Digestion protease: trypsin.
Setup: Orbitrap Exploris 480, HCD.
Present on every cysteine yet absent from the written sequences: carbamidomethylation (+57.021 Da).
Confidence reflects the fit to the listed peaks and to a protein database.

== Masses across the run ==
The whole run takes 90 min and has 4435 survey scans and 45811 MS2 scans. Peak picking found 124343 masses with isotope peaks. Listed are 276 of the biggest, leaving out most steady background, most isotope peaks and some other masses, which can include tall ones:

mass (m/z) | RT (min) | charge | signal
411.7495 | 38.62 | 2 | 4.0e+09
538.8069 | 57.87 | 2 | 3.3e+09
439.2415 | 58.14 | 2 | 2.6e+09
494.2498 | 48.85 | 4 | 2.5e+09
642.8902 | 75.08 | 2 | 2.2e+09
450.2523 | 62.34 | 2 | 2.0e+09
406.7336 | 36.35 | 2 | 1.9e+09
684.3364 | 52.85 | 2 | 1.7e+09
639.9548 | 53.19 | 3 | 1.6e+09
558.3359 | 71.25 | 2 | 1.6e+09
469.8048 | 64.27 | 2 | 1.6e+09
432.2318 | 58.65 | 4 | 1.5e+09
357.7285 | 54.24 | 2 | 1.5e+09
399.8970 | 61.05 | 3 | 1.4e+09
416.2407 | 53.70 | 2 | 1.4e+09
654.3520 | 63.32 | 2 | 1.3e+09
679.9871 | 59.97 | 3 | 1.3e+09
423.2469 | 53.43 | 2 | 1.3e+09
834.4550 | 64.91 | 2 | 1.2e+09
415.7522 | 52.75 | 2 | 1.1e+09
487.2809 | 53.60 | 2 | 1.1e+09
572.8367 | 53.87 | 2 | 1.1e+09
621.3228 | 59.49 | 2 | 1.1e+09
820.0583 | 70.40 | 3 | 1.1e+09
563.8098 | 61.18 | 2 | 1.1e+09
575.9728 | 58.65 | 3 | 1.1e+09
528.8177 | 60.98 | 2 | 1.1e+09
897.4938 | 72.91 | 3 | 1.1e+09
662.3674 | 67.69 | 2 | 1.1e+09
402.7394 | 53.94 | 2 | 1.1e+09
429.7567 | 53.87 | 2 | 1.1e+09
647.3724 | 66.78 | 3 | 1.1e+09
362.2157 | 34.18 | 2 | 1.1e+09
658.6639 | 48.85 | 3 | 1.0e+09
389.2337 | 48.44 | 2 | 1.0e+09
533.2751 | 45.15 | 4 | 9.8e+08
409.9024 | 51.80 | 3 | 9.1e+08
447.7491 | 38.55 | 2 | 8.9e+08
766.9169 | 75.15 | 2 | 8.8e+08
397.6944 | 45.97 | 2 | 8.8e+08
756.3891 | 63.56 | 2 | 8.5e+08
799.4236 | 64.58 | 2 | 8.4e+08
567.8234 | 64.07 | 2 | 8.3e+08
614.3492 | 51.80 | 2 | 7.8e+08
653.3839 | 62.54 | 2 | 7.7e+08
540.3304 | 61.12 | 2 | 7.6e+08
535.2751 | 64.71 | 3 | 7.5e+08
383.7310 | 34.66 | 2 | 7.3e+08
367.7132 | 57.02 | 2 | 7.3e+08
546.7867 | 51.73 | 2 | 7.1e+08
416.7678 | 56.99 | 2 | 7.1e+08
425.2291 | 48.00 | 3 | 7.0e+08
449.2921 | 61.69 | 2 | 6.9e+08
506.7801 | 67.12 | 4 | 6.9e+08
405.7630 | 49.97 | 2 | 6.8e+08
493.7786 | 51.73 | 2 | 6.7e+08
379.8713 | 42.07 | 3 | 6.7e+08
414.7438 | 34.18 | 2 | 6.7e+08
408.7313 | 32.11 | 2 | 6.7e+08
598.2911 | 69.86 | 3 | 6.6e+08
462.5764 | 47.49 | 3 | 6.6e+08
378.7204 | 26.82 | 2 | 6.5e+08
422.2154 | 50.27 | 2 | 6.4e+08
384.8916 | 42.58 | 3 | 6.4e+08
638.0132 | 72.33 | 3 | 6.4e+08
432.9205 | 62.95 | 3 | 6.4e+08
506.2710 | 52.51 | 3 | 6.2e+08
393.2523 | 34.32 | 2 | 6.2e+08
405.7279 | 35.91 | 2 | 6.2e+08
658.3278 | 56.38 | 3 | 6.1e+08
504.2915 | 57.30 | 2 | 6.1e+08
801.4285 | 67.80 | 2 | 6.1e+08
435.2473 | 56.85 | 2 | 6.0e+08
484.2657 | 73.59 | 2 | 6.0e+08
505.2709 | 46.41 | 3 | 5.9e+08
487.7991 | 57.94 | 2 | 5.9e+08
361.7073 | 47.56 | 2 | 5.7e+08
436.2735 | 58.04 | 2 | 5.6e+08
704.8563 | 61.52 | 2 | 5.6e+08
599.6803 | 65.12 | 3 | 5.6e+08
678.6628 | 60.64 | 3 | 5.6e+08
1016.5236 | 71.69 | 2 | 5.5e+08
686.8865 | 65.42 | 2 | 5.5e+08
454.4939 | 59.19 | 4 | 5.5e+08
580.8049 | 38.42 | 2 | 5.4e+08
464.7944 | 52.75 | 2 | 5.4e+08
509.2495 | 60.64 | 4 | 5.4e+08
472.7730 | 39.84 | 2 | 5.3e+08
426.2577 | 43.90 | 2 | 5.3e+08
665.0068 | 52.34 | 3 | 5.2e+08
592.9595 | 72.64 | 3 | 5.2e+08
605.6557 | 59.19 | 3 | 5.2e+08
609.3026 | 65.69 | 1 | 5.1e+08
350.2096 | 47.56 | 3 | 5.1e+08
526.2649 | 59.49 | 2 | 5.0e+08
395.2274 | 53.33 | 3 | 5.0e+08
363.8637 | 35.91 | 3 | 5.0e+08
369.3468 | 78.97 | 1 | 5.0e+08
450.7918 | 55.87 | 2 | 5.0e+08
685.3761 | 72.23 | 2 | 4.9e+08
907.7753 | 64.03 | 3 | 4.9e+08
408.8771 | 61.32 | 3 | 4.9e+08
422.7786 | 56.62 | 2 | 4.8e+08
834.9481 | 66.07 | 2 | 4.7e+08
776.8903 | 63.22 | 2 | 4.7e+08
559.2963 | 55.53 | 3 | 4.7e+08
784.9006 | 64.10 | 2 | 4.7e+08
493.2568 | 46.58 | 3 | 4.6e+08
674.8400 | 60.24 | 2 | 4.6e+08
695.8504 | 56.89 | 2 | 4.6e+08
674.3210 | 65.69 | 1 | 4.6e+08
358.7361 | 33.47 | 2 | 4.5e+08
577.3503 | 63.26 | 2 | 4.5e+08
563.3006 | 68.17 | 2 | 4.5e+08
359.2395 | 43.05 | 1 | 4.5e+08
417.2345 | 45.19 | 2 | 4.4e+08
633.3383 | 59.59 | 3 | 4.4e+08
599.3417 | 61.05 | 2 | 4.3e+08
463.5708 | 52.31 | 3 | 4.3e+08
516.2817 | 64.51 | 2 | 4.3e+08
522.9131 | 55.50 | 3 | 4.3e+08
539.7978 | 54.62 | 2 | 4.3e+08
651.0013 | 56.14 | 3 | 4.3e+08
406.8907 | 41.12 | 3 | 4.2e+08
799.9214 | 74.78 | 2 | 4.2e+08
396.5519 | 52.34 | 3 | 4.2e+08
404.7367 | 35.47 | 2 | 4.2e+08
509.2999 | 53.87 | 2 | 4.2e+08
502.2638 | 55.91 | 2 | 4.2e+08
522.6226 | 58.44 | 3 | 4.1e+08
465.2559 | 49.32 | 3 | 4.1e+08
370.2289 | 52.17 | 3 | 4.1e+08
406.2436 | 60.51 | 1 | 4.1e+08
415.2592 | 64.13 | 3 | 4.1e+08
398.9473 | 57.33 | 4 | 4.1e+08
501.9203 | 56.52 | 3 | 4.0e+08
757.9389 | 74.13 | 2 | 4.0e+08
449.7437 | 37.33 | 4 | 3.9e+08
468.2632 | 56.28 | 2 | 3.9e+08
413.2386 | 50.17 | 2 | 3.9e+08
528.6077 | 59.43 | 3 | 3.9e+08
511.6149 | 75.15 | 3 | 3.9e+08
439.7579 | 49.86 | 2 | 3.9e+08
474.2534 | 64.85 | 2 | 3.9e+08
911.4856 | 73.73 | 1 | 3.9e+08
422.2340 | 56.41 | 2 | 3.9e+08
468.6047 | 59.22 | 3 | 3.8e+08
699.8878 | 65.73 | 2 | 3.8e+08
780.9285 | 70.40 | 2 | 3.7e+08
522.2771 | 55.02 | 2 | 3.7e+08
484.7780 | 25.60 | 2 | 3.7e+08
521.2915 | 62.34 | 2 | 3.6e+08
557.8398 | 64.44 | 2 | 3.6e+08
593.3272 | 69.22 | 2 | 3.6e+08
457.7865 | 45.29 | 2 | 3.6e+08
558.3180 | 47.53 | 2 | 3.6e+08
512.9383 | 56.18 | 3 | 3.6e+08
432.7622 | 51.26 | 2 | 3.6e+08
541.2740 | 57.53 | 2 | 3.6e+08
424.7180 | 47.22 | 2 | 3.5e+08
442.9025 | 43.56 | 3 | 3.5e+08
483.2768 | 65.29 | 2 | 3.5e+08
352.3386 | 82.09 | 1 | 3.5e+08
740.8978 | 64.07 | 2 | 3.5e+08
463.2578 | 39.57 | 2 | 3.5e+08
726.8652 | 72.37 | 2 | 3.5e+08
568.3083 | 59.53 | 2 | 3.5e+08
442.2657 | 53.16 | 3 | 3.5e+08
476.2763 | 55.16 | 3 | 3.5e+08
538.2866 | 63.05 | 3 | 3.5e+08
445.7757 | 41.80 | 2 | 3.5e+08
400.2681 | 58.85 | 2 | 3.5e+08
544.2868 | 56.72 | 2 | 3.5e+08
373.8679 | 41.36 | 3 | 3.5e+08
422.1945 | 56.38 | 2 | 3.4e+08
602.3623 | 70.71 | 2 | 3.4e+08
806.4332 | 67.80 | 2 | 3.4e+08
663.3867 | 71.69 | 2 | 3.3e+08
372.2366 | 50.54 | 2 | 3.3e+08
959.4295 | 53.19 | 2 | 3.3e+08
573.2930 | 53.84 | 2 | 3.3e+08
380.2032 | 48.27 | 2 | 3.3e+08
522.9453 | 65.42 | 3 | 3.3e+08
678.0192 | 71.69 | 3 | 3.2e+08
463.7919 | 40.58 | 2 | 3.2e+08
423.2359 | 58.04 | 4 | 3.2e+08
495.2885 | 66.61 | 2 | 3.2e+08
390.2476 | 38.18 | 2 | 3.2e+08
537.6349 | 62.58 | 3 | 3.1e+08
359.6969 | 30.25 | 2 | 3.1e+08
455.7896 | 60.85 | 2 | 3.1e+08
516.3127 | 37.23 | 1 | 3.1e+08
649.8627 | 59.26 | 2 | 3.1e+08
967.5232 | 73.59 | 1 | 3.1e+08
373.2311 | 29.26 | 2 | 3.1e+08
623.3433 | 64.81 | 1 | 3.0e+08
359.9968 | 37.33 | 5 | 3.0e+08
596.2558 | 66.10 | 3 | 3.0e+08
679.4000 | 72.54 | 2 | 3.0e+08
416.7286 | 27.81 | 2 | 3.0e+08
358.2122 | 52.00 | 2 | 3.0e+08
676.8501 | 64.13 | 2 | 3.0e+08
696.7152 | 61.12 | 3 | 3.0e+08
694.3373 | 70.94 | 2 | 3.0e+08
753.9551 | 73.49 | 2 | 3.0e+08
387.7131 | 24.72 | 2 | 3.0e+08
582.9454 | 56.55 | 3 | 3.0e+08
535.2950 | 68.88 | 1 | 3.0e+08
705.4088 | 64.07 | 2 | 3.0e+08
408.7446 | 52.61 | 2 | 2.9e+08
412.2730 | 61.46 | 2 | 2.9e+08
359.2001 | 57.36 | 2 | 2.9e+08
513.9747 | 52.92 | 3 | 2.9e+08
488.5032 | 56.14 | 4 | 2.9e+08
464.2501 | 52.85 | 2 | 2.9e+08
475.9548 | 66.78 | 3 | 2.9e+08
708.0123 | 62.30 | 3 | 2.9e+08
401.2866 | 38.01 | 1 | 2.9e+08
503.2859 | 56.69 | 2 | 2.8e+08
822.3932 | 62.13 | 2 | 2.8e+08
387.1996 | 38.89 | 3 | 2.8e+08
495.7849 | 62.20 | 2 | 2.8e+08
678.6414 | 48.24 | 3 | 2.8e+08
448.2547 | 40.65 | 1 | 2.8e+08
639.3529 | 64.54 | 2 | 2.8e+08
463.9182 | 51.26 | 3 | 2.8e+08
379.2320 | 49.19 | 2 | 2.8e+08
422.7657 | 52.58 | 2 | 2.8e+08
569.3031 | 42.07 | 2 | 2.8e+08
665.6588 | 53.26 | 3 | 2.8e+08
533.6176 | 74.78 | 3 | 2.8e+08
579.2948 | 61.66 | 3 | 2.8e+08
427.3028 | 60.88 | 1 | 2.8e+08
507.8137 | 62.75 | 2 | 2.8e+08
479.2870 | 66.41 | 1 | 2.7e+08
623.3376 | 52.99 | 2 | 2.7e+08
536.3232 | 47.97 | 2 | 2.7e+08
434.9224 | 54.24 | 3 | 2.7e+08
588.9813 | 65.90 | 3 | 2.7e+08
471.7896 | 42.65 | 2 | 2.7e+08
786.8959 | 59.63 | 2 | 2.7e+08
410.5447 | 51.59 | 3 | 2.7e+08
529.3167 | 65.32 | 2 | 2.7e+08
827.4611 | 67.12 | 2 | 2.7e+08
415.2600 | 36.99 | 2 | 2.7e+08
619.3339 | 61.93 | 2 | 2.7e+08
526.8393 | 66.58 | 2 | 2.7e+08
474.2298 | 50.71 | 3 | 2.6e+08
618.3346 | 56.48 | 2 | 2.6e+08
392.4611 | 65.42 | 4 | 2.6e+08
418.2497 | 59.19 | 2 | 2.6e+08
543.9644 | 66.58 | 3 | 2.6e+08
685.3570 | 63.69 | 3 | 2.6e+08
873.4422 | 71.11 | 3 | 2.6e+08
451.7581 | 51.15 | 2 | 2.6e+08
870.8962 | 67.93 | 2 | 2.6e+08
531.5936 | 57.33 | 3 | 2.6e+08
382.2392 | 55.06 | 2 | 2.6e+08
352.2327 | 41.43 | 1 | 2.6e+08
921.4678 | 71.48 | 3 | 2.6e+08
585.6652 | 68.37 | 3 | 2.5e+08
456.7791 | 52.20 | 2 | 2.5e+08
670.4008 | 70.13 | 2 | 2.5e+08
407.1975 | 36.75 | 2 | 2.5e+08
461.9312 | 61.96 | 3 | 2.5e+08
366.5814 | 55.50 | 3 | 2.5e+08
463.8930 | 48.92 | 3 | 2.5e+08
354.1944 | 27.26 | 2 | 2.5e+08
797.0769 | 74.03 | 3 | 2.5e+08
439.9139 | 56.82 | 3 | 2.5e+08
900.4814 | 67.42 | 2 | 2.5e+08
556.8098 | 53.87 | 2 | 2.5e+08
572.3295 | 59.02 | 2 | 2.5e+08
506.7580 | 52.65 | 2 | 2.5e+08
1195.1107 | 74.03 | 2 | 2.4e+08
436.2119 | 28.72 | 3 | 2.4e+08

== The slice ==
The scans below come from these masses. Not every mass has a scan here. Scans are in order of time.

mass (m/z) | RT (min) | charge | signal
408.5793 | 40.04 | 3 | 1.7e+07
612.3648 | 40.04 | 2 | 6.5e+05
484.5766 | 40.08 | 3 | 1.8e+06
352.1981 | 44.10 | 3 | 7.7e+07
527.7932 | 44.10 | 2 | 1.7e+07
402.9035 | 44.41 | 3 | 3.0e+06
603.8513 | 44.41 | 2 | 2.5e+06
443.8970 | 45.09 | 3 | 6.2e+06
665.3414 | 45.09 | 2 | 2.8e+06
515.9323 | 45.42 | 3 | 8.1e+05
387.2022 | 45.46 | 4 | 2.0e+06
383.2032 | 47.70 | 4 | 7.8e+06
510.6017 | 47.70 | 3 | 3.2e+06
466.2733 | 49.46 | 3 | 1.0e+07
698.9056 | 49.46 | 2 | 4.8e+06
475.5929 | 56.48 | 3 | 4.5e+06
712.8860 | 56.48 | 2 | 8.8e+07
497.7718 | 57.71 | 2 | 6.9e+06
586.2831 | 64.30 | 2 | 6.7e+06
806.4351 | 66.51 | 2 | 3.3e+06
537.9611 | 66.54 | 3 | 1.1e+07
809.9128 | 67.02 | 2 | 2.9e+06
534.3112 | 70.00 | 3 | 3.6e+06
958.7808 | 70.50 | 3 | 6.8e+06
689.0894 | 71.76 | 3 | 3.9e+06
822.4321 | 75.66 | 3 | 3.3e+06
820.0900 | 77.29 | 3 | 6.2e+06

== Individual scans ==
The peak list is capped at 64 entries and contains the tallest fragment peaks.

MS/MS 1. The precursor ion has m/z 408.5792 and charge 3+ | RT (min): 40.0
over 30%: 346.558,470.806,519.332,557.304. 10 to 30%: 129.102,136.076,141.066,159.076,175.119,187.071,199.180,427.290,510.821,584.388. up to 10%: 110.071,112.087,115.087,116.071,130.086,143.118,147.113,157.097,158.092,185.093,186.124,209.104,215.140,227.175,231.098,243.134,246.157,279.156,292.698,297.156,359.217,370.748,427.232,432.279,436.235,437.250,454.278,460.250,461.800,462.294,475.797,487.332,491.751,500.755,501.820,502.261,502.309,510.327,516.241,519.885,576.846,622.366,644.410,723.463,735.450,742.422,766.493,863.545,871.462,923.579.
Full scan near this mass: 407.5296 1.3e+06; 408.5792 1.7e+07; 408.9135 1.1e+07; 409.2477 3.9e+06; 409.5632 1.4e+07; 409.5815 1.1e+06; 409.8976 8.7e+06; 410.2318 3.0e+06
Best candidate: ADPSLRPALKR
Match confidence: 0.99
Matched peaks: 112.087 [imm. R-NH3] | 157.097 [PS-CO internal] | 158.092 [y1-NH3] | 159.076 [a2] | 175.119 [y1] | 185.093 [PS internal] | 187.071 [b2] | 292.698 [y5 2+] | 346.558 [y9 3+] | 370.748 [y6 2+] | 427.290 [y7 2+] | 454.278 [PSLR internal] | 461.800 [y8-H2O 2+] | 462.294 [y8-NH3 2+] | 470.806 [y8 2+] | 487.332 [y4] | 510.327 [y9-H2O 2+] | 510.821 [y9-NH3 2+] | 519.332 [y9 2+] | 576.846 [y10 2+] | 584.388 [y5] | 622.366 [PSLRPA internal] | 723.463 [y6-NH3] | 923.579 [y8-NH3]
Probably mixed in: ILEEGKPAVDR/3 at m/z 409.56, with 227.175 [b2] | 460.250 [y4] | 557.304 [y5] | 742.422 [y7] | 871.462 [y8]

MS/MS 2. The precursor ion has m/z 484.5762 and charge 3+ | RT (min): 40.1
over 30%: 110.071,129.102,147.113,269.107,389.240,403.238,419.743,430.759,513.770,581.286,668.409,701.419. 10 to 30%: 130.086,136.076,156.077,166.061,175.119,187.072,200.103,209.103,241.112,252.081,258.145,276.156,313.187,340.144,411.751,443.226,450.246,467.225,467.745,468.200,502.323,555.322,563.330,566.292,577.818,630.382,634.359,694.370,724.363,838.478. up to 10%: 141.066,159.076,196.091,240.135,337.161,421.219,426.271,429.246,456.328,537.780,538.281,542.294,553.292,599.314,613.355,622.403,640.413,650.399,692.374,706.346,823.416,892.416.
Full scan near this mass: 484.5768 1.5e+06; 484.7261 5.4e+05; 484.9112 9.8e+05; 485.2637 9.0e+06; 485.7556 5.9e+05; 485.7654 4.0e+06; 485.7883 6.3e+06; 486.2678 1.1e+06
Best candidate: KADAGVGEGTVYER
Match confidence: 0.90
Matched peaks: 136.076 [imm. Y] | 175.119 [y1] | 443.226 [b5] | 467.225 [y3] | 542.294 [b6] | 566.292 [y4] | 599.314 [b7] | 706.346 [y6-H2O] | 724.363 [y6] | 892.416 [y8-H2O]

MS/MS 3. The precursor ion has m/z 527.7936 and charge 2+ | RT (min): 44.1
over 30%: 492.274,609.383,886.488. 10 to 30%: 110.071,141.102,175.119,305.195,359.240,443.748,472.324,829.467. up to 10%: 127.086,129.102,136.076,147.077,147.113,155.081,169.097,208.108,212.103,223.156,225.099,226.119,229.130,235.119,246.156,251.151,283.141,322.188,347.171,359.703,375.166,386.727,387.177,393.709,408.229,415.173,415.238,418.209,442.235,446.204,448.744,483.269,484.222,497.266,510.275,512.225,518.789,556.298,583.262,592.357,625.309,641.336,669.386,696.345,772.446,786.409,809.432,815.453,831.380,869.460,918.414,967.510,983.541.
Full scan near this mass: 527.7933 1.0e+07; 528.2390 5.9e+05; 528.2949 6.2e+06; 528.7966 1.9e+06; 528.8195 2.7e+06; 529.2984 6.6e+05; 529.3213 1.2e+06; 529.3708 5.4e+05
Best candidate: APGGYHIIAR
Match confidence: 0.99
Matched peaks: 110.071 [imm. H] | 127.086 [PG-CO internal] | 136.076 [imm. Y] | 141.102 [a2] | 155.081 [PG internal] | 169.097 [b2] | 175.119 [y1] | 208.108 [b3-H2O] | 212.103 [PGG internal] | 223.156 [HI-CO internal] | 226.119 [b3] | 229.130 [y2-NH3] | 246.156 [y2] | 251.151 [HI internal] | 283.141 [b4] | 305.195 [y5 2+] | 359.240 [y3] | 375.166 [PGGY internal] | 386.727 [y6 2+] | 415.173 [GGYH internal] | 415.238 [y7 2+] | 418.209 [a5] | 443.748 [y8 2+] | 446.204 [b5] | 472.324 [y4] | 492.274 [y9 2+] | 512.225 [PGGYH internal] | 518.789 [precursor-H2O 2+] | 583.262 [b6] | 592.357 [y5-NH3] | 609.383 [y5] | 625.309 [PGGYHI internal] | 696.345 [b7] | 772.446 [y6] | 809.432 [b8] | 829.467 [y7] | 869.460 [y8-NH3] | 886.488 [y8] | 983.541 [y9]

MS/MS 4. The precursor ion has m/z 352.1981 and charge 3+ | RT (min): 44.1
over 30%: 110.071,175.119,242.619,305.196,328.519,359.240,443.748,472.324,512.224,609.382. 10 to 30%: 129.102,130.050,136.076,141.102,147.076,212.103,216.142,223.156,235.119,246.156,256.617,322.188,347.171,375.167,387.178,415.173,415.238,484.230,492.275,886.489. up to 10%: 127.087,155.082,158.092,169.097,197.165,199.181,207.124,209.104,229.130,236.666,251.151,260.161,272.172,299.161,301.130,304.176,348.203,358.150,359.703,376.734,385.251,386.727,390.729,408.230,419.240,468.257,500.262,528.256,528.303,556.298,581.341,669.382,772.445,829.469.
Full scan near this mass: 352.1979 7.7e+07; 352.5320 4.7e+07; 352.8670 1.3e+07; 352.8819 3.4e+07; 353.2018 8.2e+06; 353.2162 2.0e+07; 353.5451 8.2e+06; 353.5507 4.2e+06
Same neutral mass as scan 3, in a different charge state and at about the same time. Recurring here: that scan's y5 2+, y6, y6 2+, y7, y7 2+, y8, y8 2+ and y9 2+.
Best candidate: APGGYHIIAR
Match confidence: 0.99
Matched peaks: 110.071 [imm. H] | 127.087 [PG-CO internal] | 136.076 [imm. Y] | 141.102 [a2] | 155.082 [PG internal] | 158.092 [y1-NH3] | 169.097 [b2] | 175.119 [y1] | 212.103 [PGG internal] | 223.156 [HI-CO internal] | 229.130 [y2-NH3] | 236.666 [y4 2+] | 246.156 [y2] | 251.151 [HI internal] | 301.130 [YH internal] | 305.196 [y5 2+] | 328.519 [y9 3+] | 358.150 [GYH internal] | 359.240 [y3] | 375.167 [PGGY internal] | 386.727 [y6 2+] | 415.173 [GGYH internal] | 415.238 [y7 2+] | 443.748 [y8 2+] | 472.324 [y4] | 492.275 [y9 2+] | 512.224 [PGGYH internal] | 609.382 [y5] | 772.445 [y6] | 829.469 [y7] | 886.489 [y8]

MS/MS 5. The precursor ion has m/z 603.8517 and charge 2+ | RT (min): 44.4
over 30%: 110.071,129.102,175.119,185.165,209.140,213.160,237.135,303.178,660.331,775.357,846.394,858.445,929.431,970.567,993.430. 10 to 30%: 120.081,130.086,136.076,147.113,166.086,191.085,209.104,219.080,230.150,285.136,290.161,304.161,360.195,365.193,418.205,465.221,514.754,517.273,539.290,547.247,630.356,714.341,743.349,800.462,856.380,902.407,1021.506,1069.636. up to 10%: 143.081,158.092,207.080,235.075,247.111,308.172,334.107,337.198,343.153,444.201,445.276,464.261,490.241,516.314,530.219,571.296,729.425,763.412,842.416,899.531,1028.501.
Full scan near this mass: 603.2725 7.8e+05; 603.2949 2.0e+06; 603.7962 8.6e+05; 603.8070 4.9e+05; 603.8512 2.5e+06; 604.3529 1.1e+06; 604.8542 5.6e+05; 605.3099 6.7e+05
Best candidate: HVAVAVNAGQIK
Match confidence: 0.99
Matched peaks: 110.071 [imm. H] | 129.102 [y1-H2O] | 130.086 [y1-NH3] | 147.113 [y1] | 209.140 [a2] | 237.135 [b2] | 290.161 [b3-H2O] | 308.172 [b3] | 445.276 [y4] | 516.314 [y5] | 630.356 [y6] | 729.425 [y7] | 800.462 [y8] | 899.531 [y9] | 970.567 [y10] | 1069.636 [y11]

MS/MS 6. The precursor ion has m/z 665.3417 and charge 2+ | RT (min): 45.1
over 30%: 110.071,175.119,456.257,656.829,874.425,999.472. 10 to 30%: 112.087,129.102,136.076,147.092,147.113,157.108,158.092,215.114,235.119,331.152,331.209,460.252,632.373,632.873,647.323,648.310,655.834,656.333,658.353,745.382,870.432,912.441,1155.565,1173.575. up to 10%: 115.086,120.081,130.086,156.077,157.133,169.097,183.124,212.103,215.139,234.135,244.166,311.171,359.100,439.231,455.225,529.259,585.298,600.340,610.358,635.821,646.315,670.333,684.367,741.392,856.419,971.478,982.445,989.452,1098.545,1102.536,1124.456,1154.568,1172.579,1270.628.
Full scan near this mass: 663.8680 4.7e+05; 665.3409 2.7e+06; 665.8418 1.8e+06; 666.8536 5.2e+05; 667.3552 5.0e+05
Best candidate: RALDEVGEEVGR
Match confidence: 0.99
Matched peaks: 112.087 [imm. R-NH3] | 157.108 [y1-H2O] | 158.092 [y1-NH3] | 175.119 [y1] | 215.114 [y2-NH3] | 331.209 [y3] | 439.231 [b4-NH3] | 456.257 [b4] | 460.252 [y4] | 585.298 [b5] | 646.315 [y6] | 656.333 [precursor-H2O 2+] | 656.829 [precursor-NH3 2+] | 684.367 [b6] | 741.392 [b7] | 745.382 [y7] | 856.419 [y8-H2O] | 870.432 [b8] | 874.425 [y8] | 971.478 [a9] | 982.445 [b9-NH3] | 989.452 [y9] | 999.472 [b9] | 1098.545 [b10] | 1102.536 [y10] | 1155.565 [b11] | 1173.575 [y11]

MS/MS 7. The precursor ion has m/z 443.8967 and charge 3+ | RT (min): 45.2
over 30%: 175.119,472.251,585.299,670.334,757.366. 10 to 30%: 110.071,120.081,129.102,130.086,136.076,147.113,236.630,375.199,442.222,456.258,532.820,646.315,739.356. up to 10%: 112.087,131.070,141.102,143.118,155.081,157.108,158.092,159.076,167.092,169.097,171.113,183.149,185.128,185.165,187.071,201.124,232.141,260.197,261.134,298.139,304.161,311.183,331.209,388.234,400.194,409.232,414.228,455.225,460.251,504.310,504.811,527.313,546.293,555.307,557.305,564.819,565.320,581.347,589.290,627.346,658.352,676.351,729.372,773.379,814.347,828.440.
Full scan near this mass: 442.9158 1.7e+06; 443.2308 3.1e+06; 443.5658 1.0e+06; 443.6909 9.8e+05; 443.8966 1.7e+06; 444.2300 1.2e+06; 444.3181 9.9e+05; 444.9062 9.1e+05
Same neutral mass as scan 6, at another charge and at about the same time. Recurring here: scan 6's b4, b5, y1, y3, y4 and y6.
Best candidate: RALDEVGEEVGR
Match confidence: 0.99
Matched peaks: 112.087 [imm. R-NH3] | 157.108 [y1-H2O] | 158.092 [y1-NH3] | 175.119 [y1] | 232.141 [y2] | 331.209 [y3] | 456.258 [b4] | 460.251 [y4] | 557.305 [a5] | 585.299 [b5] | 589.290 [y5] | 646.315 [y6]

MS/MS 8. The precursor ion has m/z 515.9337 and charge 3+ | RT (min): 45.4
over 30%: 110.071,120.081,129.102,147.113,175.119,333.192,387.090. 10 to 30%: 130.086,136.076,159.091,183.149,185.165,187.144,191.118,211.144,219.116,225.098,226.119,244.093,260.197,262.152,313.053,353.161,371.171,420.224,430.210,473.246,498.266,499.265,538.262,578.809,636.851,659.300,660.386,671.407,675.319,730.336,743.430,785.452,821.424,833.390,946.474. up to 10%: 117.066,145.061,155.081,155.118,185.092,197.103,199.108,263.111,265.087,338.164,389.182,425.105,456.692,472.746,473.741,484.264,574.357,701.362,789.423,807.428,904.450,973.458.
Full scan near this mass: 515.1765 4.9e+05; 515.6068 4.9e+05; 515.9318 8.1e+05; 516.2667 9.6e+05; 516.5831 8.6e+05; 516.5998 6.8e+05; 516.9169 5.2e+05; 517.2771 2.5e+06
Best candidate: M[Oxidation]NKPILSAHFESR
Match confidence: 0.99
Matched peaks: 110.071 [imm. H] | 120.081 [imm. F] | 175.119 [y1] | 262.152 [y2] | 338.164 [y5 2+] | 473.741 [y8 2+] | 538.262 [y4] | 578.809 [y10 2+] | 675.319 [y5] | 833.390 [y7] | 946.474 [y8]

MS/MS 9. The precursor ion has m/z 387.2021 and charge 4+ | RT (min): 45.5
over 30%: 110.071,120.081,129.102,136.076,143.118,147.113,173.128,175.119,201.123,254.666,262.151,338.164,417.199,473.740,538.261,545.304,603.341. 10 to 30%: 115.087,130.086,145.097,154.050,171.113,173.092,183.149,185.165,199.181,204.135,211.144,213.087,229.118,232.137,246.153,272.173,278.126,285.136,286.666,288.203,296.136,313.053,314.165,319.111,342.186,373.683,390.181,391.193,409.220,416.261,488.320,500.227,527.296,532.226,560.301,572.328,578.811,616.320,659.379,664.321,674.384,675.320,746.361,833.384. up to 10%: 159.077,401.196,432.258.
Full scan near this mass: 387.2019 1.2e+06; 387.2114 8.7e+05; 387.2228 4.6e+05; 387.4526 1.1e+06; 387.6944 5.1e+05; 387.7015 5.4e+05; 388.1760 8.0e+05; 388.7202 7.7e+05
The same neutral mass as scan 8, at another charge and at about the same time. Recurring here: that scan's y1, y2, y4, y5, y5 2+, y7, y8 2+ and y10 2+.
Best candidate: M[Oxidation]NKPILSAHFESR
Match confidence: 0.99
Matched peaks: 110.071 [imm. H] | 120.081 [imm. F] | 175.119 [y1] | 262.151 [y2] | 278.126 [SAH-H2O internal] | 296.136 [SAH internal] | 338.164 [y5 2+] | 373.683 [y6 2+] | 390.181 [b3] | 391.193 [y3] | 409.220 [LSAH internal] | 417.199 [y7 2+] | 473.740 [y8 2+] | 538.261 [y4] | 578.811 [y10 2+] | 675.320 [y5] | 746.361 [y6] | 833.384 [y7]

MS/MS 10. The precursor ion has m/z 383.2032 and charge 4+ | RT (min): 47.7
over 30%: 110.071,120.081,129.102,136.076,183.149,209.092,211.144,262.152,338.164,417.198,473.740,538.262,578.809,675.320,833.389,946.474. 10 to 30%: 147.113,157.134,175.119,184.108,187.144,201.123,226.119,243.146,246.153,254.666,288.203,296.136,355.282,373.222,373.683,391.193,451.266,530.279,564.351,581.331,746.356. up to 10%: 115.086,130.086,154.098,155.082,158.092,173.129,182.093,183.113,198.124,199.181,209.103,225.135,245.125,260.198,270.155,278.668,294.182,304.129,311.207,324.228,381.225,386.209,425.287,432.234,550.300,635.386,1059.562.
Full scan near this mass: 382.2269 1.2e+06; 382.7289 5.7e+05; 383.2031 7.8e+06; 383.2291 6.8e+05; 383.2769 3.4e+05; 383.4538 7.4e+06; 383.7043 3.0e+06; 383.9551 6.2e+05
Against scan 8, this peptide measures about 16.00 Da lighter. Shared peaks include scan 8's y2, y4, y5, y5 2+, y7, y8, y8 2+ and y10 2+.
Best candidate: MNKPILSAHFESR
Match confidence: 0.99
Matched peaks: 110.071 [imm. H] | 120.081 [imm. F] | 158.092 [y1-NH3] | 173.129 [LS-CO internal] | 175.119 [y1] | 183.113 [LS-H2O internal] | 183.149 [PI-CO internal] | 201.123 [LS internal] | 209.103 [AH internal] | 211.144 [PI internal] | 243.146 [NK internal] | 245.125 [y2-NH3] | 262.152 [y2] | 296.136 [SAH internal] | 324.228 [PIL internal] | 338.164 [y5 2+] | 373.683 [y6 2+] | 386.209 [y10 3+] | 391.193 [y3] | 417.198 [y7 2+] | 473.740 [y8 2+] | 530.279 [y9 2+] | 538.262 [y4] | 578.809 [y10 2+] | 675.320 [y5] | 746.356 [y6] | 833.389 [y7] | 946.474 [y8] | 1059.562 [y9]

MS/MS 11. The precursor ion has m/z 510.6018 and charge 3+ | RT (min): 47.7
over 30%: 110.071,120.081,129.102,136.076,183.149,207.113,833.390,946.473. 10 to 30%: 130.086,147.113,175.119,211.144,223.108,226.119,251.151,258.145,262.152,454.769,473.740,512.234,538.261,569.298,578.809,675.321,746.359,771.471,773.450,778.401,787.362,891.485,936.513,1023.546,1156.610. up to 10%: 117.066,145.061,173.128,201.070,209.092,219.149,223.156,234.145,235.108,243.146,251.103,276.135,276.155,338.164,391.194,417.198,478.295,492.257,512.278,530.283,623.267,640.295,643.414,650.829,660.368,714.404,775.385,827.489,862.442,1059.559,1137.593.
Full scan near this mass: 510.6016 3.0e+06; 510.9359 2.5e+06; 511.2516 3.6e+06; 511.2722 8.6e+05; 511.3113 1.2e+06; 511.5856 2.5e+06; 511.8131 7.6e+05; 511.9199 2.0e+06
Same neutral mass as scan 10, in a different charge state and at about the same time. Recurring here: scan 10's y6, y7, y7 2+, y8, y8 2+, y9, y9 2+ and y10 2+.
Best candidate: MNKPILSAHFESR
Match confidence: 0.99
Matched peaks: 110.071 [imm. H] | 120.081 [imm. F] | 175.119 [y1] | 262.152 [y2] | 338.164 [y5 2+] | 391.194 [y3] | 417.198 [y7 2+] | 473.740 [y8 2+] | 530.283 [y9 2+] | 538.261 [y4] | 578.809 [y10 2+] | 675.321 [y5] | 746.359 [y6] | 833.390 [y7] | 946.473 [y8] | 1059.559 [y9] | 1156.610 [y10]
Probably mixed in: GSSYNSYLIRDEK/3 at m/z 511.25, with 145.061 [b2] | 147.113 [y1] | 276.155 [y2] | 660.368 [y5] | 773.450 [y6] | 936.513 [y7] | 1023.546 [y8] | 1137.593 [y9]

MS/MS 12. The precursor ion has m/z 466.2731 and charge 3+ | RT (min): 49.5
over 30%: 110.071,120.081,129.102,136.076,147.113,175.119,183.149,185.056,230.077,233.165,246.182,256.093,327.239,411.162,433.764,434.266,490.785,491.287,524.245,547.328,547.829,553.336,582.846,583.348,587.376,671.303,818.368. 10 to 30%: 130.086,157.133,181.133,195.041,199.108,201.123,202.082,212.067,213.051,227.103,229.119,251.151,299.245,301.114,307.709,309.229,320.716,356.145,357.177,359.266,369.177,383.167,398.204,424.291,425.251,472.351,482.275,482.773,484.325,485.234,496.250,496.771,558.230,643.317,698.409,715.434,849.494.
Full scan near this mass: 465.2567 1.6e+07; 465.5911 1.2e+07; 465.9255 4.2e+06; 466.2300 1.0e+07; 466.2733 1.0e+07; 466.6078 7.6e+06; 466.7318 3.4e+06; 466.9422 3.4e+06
Best candidate: KVVPEEQDIIVK
Match confidence: 0.99
Matched peaks: 129.102 [y1-H2O] | 130.086 [y1-NH3] | 147.113 [y1] | 246.182 [y2] | 299.245 [a3] | 309.229 [b3-H2O] | 327.239 [b3] | 359.266 [y3] | 424.291 [b4] | 472.351 [y4] | 553.336 [b5] | 587.376 [y5] | 698.409 [y6-NH3] | 715.434 [y6]

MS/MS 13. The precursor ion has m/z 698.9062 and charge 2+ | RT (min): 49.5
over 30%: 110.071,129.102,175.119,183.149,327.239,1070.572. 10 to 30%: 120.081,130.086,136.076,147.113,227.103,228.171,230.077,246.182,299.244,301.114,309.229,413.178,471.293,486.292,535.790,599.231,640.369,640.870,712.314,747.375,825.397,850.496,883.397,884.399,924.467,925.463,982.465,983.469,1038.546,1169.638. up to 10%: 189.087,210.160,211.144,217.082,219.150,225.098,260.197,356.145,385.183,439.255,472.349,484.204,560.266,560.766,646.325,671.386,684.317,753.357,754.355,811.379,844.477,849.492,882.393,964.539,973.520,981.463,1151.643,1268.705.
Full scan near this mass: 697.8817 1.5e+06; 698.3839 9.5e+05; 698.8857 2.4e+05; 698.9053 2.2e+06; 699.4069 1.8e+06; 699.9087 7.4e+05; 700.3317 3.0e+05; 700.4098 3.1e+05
Same neutral mass as scan 12, in a different charge state and at about the same time. Shared peaks include that scan's b3, y1, y2 and y4.
Best candidate: KVVPEEQDIIVK
Match confidence: 0.99
Matched peaks: 129.102 [y1-H2O] | 130.086 [y1-NH3] | 147.113 [y1] | 210.160 [b2-H2O] | 211.144 [b2-NH3] | 228.171 [b2] | 246.182 [y2] | 299.244 [a3] | 309.229 [b3-H2O] | 327.239 [b3] | 356.145 [PEE internal] | 472.349 [y4] | 484.204 [PEEQ internal] | 535.790 [y9 2+] | 599.231 [PEEQD internal] | 712.314 [PEEQDI internal] | 844.477 [y7] | 925.463 [b8] | 973.520 [y8] | 1038.546 [b9] | 1070.572 [y9] | 1169.638 [y10] | 1268.705 [y11]

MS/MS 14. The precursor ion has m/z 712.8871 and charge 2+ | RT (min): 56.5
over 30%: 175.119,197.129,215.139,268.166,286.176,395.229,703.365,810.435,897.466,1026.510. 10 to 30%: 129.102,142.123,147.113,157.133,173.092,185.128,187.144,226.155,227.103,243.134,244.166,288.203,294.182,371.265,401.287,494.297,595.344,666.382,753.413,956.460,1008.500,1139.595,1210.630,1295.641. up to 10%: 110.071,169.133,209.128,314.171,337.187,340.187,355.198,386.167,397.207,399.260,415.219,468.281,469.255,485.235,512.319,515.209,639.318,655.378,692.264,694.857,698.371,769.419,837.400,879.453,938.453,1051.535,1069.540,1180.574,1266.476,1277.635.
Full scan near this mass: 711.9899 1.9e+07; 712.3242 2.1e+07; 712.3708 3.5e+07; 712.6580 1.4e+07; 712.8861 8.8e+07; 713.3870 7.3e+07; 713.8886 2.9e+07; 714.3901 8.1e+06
Best candidate: LTALESGSATVTFK
Match confidence: 0.99
Matched peaks: 129.102 [y1-H2O] | 147.113 [y1] | 157.133 [AL-CO internal] | 173.092 [TA internal] | 185.128 [AL internal] | 187.144 [a2] | 197.129 [b2-H2O] | 215.139 [b2] | 243.134 [LE internal] | 268.166 [b3-H2O] | 286.176 [b3] | 294.182 [y2] | 314.171 [ALE internal] | 371.265 [a4] | 395.229 [y3] | 397.207 [y8-NH3 2+] | 399.260 [b4] | 415.219 [TALE internal] | 494.297 [y4] | 595.344 [y5] | 666.382 [y6] | 753.413 [y7] | 810.435 [y8] | 879.453 [y9-H2O] | 897.466 [y9] | 1008.500 [y10-H2O] | 1026.510 [y10] | 1139.595 [y11] | 1210.630 [y12]

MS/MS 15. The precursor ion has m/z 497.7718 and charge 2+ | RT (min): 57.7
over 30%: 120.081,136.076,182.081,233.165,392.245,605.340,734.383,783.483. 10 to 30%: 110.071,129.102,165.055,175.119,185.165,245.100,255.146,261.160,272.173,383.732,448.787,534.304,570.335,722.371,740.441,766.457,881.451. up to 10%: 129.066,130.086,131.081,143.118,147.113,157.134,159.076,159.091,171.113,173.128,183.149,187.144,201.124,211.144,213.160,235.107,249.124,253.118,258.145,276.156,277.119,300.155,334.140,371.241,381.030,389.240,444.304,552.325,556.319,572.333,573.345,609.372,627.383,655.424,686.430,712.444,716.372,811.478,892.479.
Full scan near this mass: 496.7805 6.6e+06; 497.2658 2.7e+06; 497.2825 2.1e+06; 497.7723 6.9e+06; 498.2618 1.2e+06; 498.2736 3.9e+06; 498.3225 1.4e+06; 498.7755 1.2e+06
Best candidate: LFEAYVPR
Match confidence: 0.99
Matched peaks: 120.081 [imm. F] | 136.076 [imm. Y] | 175.119 [y1] | 233.165 [a2] | 255.146 [y2-NH3] | 261.160 [b2] | 272.173 [y2] | 371.241 [y3] | 534.304 [y4] | 605.340 [y5] | 716.372 [y6-H2O] | 734.383 [y6] | 881.451 [y7]

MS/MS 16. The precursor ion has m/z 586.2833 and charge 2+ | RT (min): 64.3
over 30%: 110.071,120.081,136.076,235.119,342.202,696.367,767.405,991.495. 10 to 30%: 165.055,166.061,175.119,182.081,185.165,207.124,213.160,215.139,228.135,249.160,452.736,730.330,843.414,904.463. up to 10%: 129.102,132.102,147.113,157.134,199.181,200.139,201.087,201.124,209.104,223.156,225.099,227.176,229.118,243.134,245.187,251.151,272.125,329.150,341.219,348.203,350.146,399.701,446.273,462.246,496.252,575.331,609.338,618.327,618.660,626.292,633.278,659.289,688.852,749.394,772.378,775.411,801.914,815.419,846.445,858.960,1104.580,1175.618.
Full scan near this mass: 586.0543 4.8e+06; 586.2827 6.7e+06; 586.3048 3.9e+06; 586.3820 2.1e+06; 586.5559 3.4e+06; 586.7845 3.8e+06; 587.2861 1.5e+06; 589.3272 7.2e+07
Best candidate: unidentified
Part of the spectrum fits: IYDPHINIAEAISHASYTVAR/4 at m/z 586.05, with 175.119 [y1] | 446.273 [y4] | 609.338 [y5] | 626.292 [b5] | 696.367 [y6] | 767.405 [y7] | 904.463 [y8] | 991.495 [y9] | 1104.580 [y10] | 1175.618 [y11]

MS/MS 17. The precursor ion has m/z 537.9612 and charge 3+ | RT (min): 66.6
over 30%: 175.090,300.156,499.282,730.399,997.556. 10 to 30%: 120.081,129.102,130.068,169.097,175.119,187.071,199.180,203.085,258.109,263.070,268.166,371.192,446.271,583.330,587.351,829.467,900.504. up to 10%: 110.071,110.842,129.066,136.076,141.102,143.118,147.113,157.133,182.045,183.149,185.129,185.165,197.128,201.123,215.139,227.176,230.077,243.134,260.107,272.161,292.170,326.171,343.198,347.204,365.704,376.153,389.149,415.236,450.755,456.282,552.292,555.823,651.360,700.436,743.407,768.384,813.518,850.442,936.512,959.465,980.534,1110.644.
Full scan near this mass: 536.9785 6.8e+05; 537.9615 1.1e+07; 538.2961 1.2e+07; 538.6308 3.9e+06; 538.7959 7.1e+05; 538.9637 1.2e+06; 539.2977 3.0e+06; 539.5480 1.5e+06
Best candidate: MAGELLPAVFHVTAR
Match confidence: 0.99
Matched peaks: 110.071 [imm. H] | 120.081 [imm. F] | 129.066 [AG internal] | 141.102 [PA-CO internal] | 169.097 [PA internal] | 175.090 [a2] | 175.119 [y1] | 187.071 [GE internal] | 199.180 [LL-CO internal] | 201.123 [VT internal] | 203.085 [b2] | 215.139 [EL-CO internal] | 227.176 [LL internal] | 243.134 [EL internal] | 258.109 [AGE internal] | 260.107 [b3] | 268.166 [PAV internal] | 272.161 [VTA internal] | 292.170 [y5 2+] | 300.156 [GEL internal] | 347.204 [y3] | 365.704 [y6 2+] | 371.192 [AGEL internal] | 389.149 [b4] | 415.236 [y7 2+] | 446.271 [y4] | 450.755 [y8 2+] | 499.282 [y9 2+] | 552.292 [PAVFH internal] | 555.823 [y10 2+] | 583.330 [y5] | 651.360 [PAVFHV internal] | 730.399 [y6] | 829.467 [y7] | 900.504 [y8] | 980.534 [y9-NH3] | 997.556 [y9] | 1110.644 [y10]

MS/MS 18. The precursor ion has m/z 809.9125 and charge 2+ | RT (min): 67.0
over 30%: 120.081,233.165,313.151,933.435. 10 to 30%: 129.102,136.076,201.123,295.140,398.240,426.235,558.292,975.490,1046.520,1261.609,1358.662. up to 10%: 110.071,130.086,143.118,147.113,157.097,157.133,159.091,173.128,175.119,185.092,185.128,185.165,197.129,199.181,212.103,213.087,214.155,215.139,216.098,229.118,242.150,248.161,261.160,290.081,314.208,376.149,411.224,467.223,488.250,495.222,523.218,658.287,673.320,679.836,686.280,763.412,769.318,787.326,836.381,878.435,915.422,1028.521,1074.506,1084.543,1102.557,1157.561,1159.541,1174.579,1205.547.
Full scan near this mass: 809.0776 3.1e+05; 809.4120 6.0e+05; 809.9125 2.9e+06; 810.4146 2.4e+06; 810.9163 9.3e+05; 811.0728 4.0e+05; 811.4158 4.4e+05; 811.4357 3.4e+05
Best candidate: FIPSQIPYDFYTK
Match confidence: 0.99
Matched peaks: 120.081 [imm. F] | 129.102 [y1-H2O] | 130.086 [y1-NH3] | 136.076 [imm. Y] | 147.113 [y1] | 157.097 [PS-CO internal] | 185.092 [PS internal] | 214.155 [QI-CO internal] | 216.098 [SQ internal] | 233.165 [a2] | 242.150 [QI internal] | 248.161 [y2] | 261.160 [b2] | 295.140 [PSQ-H2O internal] | 313.151 [PSQ internal] | 376.149 [PYD internal] | 411.224 [y3] | 426.235 [IPSQ internal] | 467.223 [y7 2+] | 523.218 [PYDF internal] | 558.292 [y4] | 673.320 [y5] | 679.836 [y11 2+] | 686.280 [PYDFY internal] | 787.326 [PYDFYT internal] | 836.381 [y6] | 915.422 [y7-H2O] | 933.435 [y7] | 1046.520 [y8] | 1157.561 [y9-NH3] | 1174.579 [y9] | 1261.609 [y10] | 1358.662 [y11]

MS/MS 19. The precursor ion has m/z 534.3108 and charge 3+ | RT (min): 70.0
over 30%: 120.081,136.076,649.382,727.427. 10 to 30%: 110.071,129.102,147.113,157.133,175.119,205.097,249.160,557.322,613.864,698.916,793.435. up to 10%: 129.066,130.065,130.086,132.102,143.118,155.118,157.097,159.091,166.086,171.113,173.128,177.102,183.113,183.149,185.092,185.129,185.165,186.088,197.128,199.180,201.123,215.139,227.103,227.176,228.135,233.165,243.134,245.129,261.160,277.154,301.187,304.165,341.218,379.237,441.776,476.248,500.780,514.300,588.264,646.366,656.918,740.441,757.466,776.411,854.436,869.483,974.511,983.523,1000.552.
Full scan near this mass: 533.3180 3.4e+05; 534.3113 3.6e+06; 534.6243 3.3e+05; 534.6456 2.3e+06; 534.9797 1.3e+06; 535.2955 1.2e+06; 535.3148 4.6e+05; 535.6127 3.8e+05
Best candidate: FGVALLNEALELRR
Match confidence: 0.99
Matched peaks: 120.081 [imm. F] | 129.102 [GV-CO internal] | 143.118 [VA-CO internal] | 157.097 [GV internal] | 157.133 [AL-CO internal] | 171.113 [VA internal] | 175.119 [y1] | 177.102 [a2] | 185.129 [AL internal] | 199.180 [LL-CO internal] | 205.097 [b2] | 215.139 [LE-CO internal] | 227.176 [LL internal] | 228.135 [LN internal] | 243.134 [LE internal] | 304.165 [b3] | 341.218 [LLN internal] | 379.237 [y6 2+] | 500.780 [y8 2+] | 557.322 [y9 2+] | 613.864 [y10 2+] | 649.382 [y11 2+] | 698.916 [y12 2+] | 727.427 [y13 2+] | 740.441 [y6-NH3] | 757.466 [y6] | 869.483 [y7-NH3] | 983.523 [y8-NH3] | 1000.552 [y8]

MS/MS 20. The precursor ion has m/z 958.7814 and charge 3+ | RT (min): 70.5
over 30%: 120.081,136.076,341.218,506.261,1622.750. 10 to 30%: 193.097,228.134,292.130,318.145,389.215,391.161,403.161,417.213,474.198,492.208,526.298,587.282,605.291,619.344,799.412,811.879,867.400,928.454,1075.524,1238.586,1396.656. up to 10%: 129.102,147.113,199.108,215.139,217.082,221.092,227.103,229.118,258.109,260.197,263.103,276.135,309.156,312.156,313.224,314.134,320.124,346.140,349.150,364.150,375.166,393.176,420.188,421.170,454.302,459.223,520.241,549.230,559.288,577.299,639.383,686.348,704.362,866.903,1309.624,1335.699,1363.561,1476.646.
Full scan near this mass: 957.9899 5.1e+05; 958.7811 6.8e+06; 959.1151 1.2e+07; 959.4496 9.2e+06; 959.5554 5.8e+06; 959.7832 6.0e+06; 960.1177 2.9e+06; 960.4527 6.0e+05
Best candidate: AGFDTLVEAGYQPESAYFECLHELK
Match confidence: 0.99
Matched peaks: 120.081 [imm. F] | 129.102 [y1-H2O] | 136.076 [imm. Y] | 147.113 [y1] | 193.097 [GY-CO internal] | 199.108 [PE-CO internal] | 215.139 [TL internal] | 217.082 [DT internal] | 221.092 [GY internal] | 227.103 [PE internal] | 229.118 [VE internal] | 258.109 [EAG internal] | 260.197 [y2] | 263.103 [FD internal] | 276.135 [b3] | 292.130 [YQ internal] | 314.134 [PES internal] | 320.124 [GFD internal] | 346.140 [FDT-H2O internal] | 349.150 [GYQ internal] | 364.150 [FDT internal] | 391.161 [b4] | 403.161 [ECL internal] | 420.188 [AGYQ internal] | 421.170 [GFDT internal] | 474.198 [b5-H2O] | 492.208 [b5] | 526.298 [y4] | 577.299 [a6] | 587.282 [b6-H2O] | 605.291 [b6] | 639.383 [y5] | 686.348 [b7-H2O] | 704.362 [b7] | 799.412 [y6] | 811.879 [y13 2+] | 866.903 [y14-H2O 2+] | 867.400 [y14-NH3 2+] | 928.454 [y7] | 1075.524 [y8] | 1238.586 [y9] | 1309.624 [y10] | 1396.656 [y11] | 1622.750 [y13]

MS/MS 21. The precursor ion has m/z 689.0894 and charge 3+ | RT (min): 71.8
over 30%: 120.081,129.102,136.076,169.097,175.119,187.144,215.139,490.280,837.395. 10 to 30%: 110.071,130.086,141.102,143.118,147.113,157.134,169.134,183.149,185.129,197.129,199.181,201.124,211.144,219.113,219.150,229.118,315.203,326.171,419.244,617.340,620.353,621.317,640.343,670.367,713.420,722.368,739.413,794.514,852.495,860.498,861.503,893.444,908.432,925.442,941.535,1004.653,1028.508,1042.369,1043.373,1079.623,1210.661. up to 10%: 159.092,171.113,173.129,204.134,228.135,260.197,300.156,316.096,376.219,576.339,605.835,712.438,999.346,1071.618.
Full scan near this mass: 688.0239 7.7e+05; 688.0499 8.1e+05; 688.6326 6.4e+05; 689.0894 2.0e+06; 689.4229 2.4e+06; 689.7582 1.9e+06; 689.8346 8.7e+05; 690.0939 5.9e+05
Best candidate: AAHLAGVLAGVTPLPVIGIPAK
Match confidence: 0.65
Matched peaks: 110.071 [imm. H] | 129.102 [y1-H2O] | 130.086 [y1-NH3] | 147.113 [y1] | 201.124 [y2-NH3] | 315.203 [y3] | 620.353 [b7] | 794.514 [y8] | 861.503 [b10] | 1004.653 [y10]

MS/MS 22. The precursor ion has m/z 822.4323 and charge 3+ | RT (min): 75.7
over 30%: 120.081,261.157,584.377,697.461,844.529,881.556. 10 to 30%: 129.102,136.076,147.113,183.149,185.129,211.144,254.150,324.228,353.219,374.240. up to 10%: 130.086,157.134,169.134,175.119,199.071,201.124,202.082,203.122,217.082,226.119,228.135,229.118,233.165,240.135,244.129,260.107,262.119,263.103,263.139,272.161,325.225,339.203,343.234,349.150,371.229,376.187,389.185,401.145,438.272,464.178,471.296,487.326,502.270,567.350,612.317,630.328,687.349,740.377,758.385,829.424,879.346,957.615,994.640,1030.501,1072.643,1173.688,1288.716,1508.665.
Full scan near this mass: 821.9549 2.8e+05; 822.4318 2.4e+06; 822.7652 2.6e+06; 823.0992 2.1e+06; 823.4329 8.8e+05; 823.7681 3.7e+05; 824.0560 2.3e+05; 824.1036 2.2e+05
Best candidate: IASVMQGAASNFDTDLFLPIINK
Match confidence: 0.99
Matched peaks: 120.081 [imm. F] | 129.102 [y1-H2O] | 130.086 [y1-NH3] | 147.113 [y1] | 157.134 [a2] | 183.149 [LP-CO internal] | 185.129 [b2] | 199.071 [DT-H2O internal] | 201.124 [DL-CO internal] | 202.082 [SN internal] | 211.144 [LP internal] | 217.082 [DT internal] | 228.135 [IN internal] | 229.118 [DL internal] | 244.129 [y2-NH3] | 254.150 [b3-H2O] | 260.107 [MQ internal] | 261.157 [y2] | 262.119 [NF internal] | 263.103 [FD internal] | 272.161 [b3] | 324.228 [LPI internal] | 343.234 [a4] | 349.150 [SNF internal] | 353.219 [b4-H2O] | 371.229 [b4] | 374.240 [y3] | 376.187 [DLF internal] | 389.185 [ASVM internal] | 438.272 [PIIN internal] | 464.178 [SNFD internal] | 471.296 [LFLP internal] | 487.326 [y4] | 502.270 [b5] | 567.350 [y5-NH3] | 584.377 [y5] | 612.317 [b6-H2O] | 630.328 [b6] | 687.349 [b7] | 697.461 [y6] | 740.377 [b8-H2O] | 758.385 [b8] | 829.424 [b9] | 844.529 [y7] | 957.615 [y8] | 1030.501 [b11] | 1072.643 [y9] | 1173.688 [y10] | 1288.716 [y11] | 1508.665 [b15]

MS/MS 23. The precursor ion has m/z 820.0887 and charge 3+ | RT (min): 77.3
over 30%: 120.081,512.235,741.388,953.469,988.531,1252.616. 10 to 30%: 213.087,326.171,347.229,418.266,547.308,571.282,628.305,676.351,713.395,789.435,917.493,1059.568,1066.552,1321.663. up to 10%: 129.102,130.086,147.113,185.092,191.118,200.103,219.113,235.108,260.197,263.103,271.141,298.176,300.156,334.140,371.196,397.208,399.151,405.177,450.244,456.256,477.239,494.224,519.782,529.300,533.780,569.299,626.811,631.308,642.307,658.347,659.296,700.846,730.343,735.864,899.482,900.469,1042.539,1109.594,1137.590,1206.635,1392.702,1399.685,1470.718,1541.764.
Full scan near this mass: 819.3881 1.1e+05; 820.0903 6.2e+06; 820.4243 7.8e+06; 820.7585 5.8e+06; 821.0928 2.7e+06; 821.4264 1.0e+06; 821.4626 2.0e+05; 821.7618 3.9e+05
Best candidate: RGELDGLPDLADFAAQLEEASLK
Match confidence: 0.99
Matched peaks: 120.081 [imm. F] | 129.102 [y1-H2O] | 130.086 [y1-NH3] | 147.113 [y1] | 185.092 [PD-CO internal] | 191.118 [FA-CO internal] | 200.103 [AQ internal] | 213.087 [PD internal] | 219.113 [FA internal] | 235.108 [DF-CO internal] | 260.197 [y2] | 263.103 [DF internal] | 271.141 [AAQ internal] | 300.156 [GEL internal] | 326.171 [LPD internal] | 334.140 [ADF internal] | 347.229 [y3] | 371.196 [b7 2+] | 397.208 [PDLA internal] | 405.177 [ADFA internal] | 418.266 [y4] | 450.244 [y8-H2O 2+] | 456.256 [b4] | 477.239 [b9 2+] | 512.235 [PDLAD internal] | 529.300 [y5-H2O] | 533.780 [b10 2+] | 547.308 [y5] | 569.299 [b11 2+] | 571.282 [b5] | 626.811 [b12 2+] | 628.305 [b6] | 658.347 [y6-H2O] | 676.351 [y6] | 713.395 [a7] | 735.864 [b14 2+] | 741.388 [b7] | 789.435 [y7] | 899.482 [y8-H2O] | 900.469 [y8-NH3] | 917.493 [y8] | 953.469 [b9] | 988.531 [y9] | 1042.539 [y10-NH3] | 1059.568 [y10] | 1066.552 [b10] | 1109.594 [a11] | 1137.590 [b11] | 1206.635 [y11] | 1252.616 [b12] | 1321.663 [y12] | 1392.702 [y13] | 1399.685 [b13] | 1470.718 [b14] | 1541.764 [b15]

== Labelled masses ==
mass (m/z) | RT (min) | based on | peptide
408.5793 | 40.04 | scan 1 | ADPSLRPALKR
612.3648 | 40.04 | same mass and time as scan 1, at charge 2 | ADPSLRPALKR
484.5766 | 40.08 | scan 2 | KADAGVGEGTVYER
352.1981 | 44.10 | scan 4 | APGGYHIIAR
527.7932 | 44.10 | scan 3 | APGGYHIIAR
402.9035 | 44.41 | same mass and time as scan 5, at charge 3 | HVAVAVNAGQIK
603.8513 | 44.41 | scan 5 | HVAVAVNAGQIK
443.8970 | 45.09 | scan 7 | RALDEVGEEVGR
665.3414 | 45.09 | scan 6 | RALDEVGEEVGR
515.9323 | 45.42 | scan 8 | M[Oxidation]NKPILSAHFESR
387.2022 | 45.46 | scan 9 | M[Oxidation]NKPILSAHFESR
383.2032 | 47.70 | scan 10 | MNKPILSAHFESR
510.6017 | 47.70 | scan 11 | MNKPILSAHFESR
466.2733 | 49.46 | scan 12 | KVVPEEQDIIVK
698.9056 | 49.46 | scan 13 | KVVPEEQDIIVK
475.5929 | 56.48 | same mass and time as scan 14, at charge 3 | LTALESGSATVTFK
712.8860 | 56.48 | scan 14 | LTALESGSATVTFK
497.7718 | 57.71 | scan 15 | LFEAYVPR
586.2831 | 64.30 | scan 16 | no label
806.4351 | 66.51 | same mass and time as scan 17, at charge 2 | MAGELLPAVFHVTAR
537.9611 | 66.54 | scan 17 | MAGELLPAVFHVTAR
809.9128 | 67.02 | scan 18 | FIPSQIPYDFYTK
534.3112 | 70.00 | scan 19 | FGVALLNEALELRR
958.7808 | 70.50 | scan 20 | AGFDTLVEAGYQPESAYFECLHELK
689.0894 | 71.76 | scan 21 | AAHLAGVLAGVTPLPVIGIPAK (uncertain)
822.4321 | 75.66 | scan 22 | IASVMQGAASNFDTDLFLPIINK
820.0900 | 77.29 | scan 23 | RGELDGLPDLADFAAQLEEASLK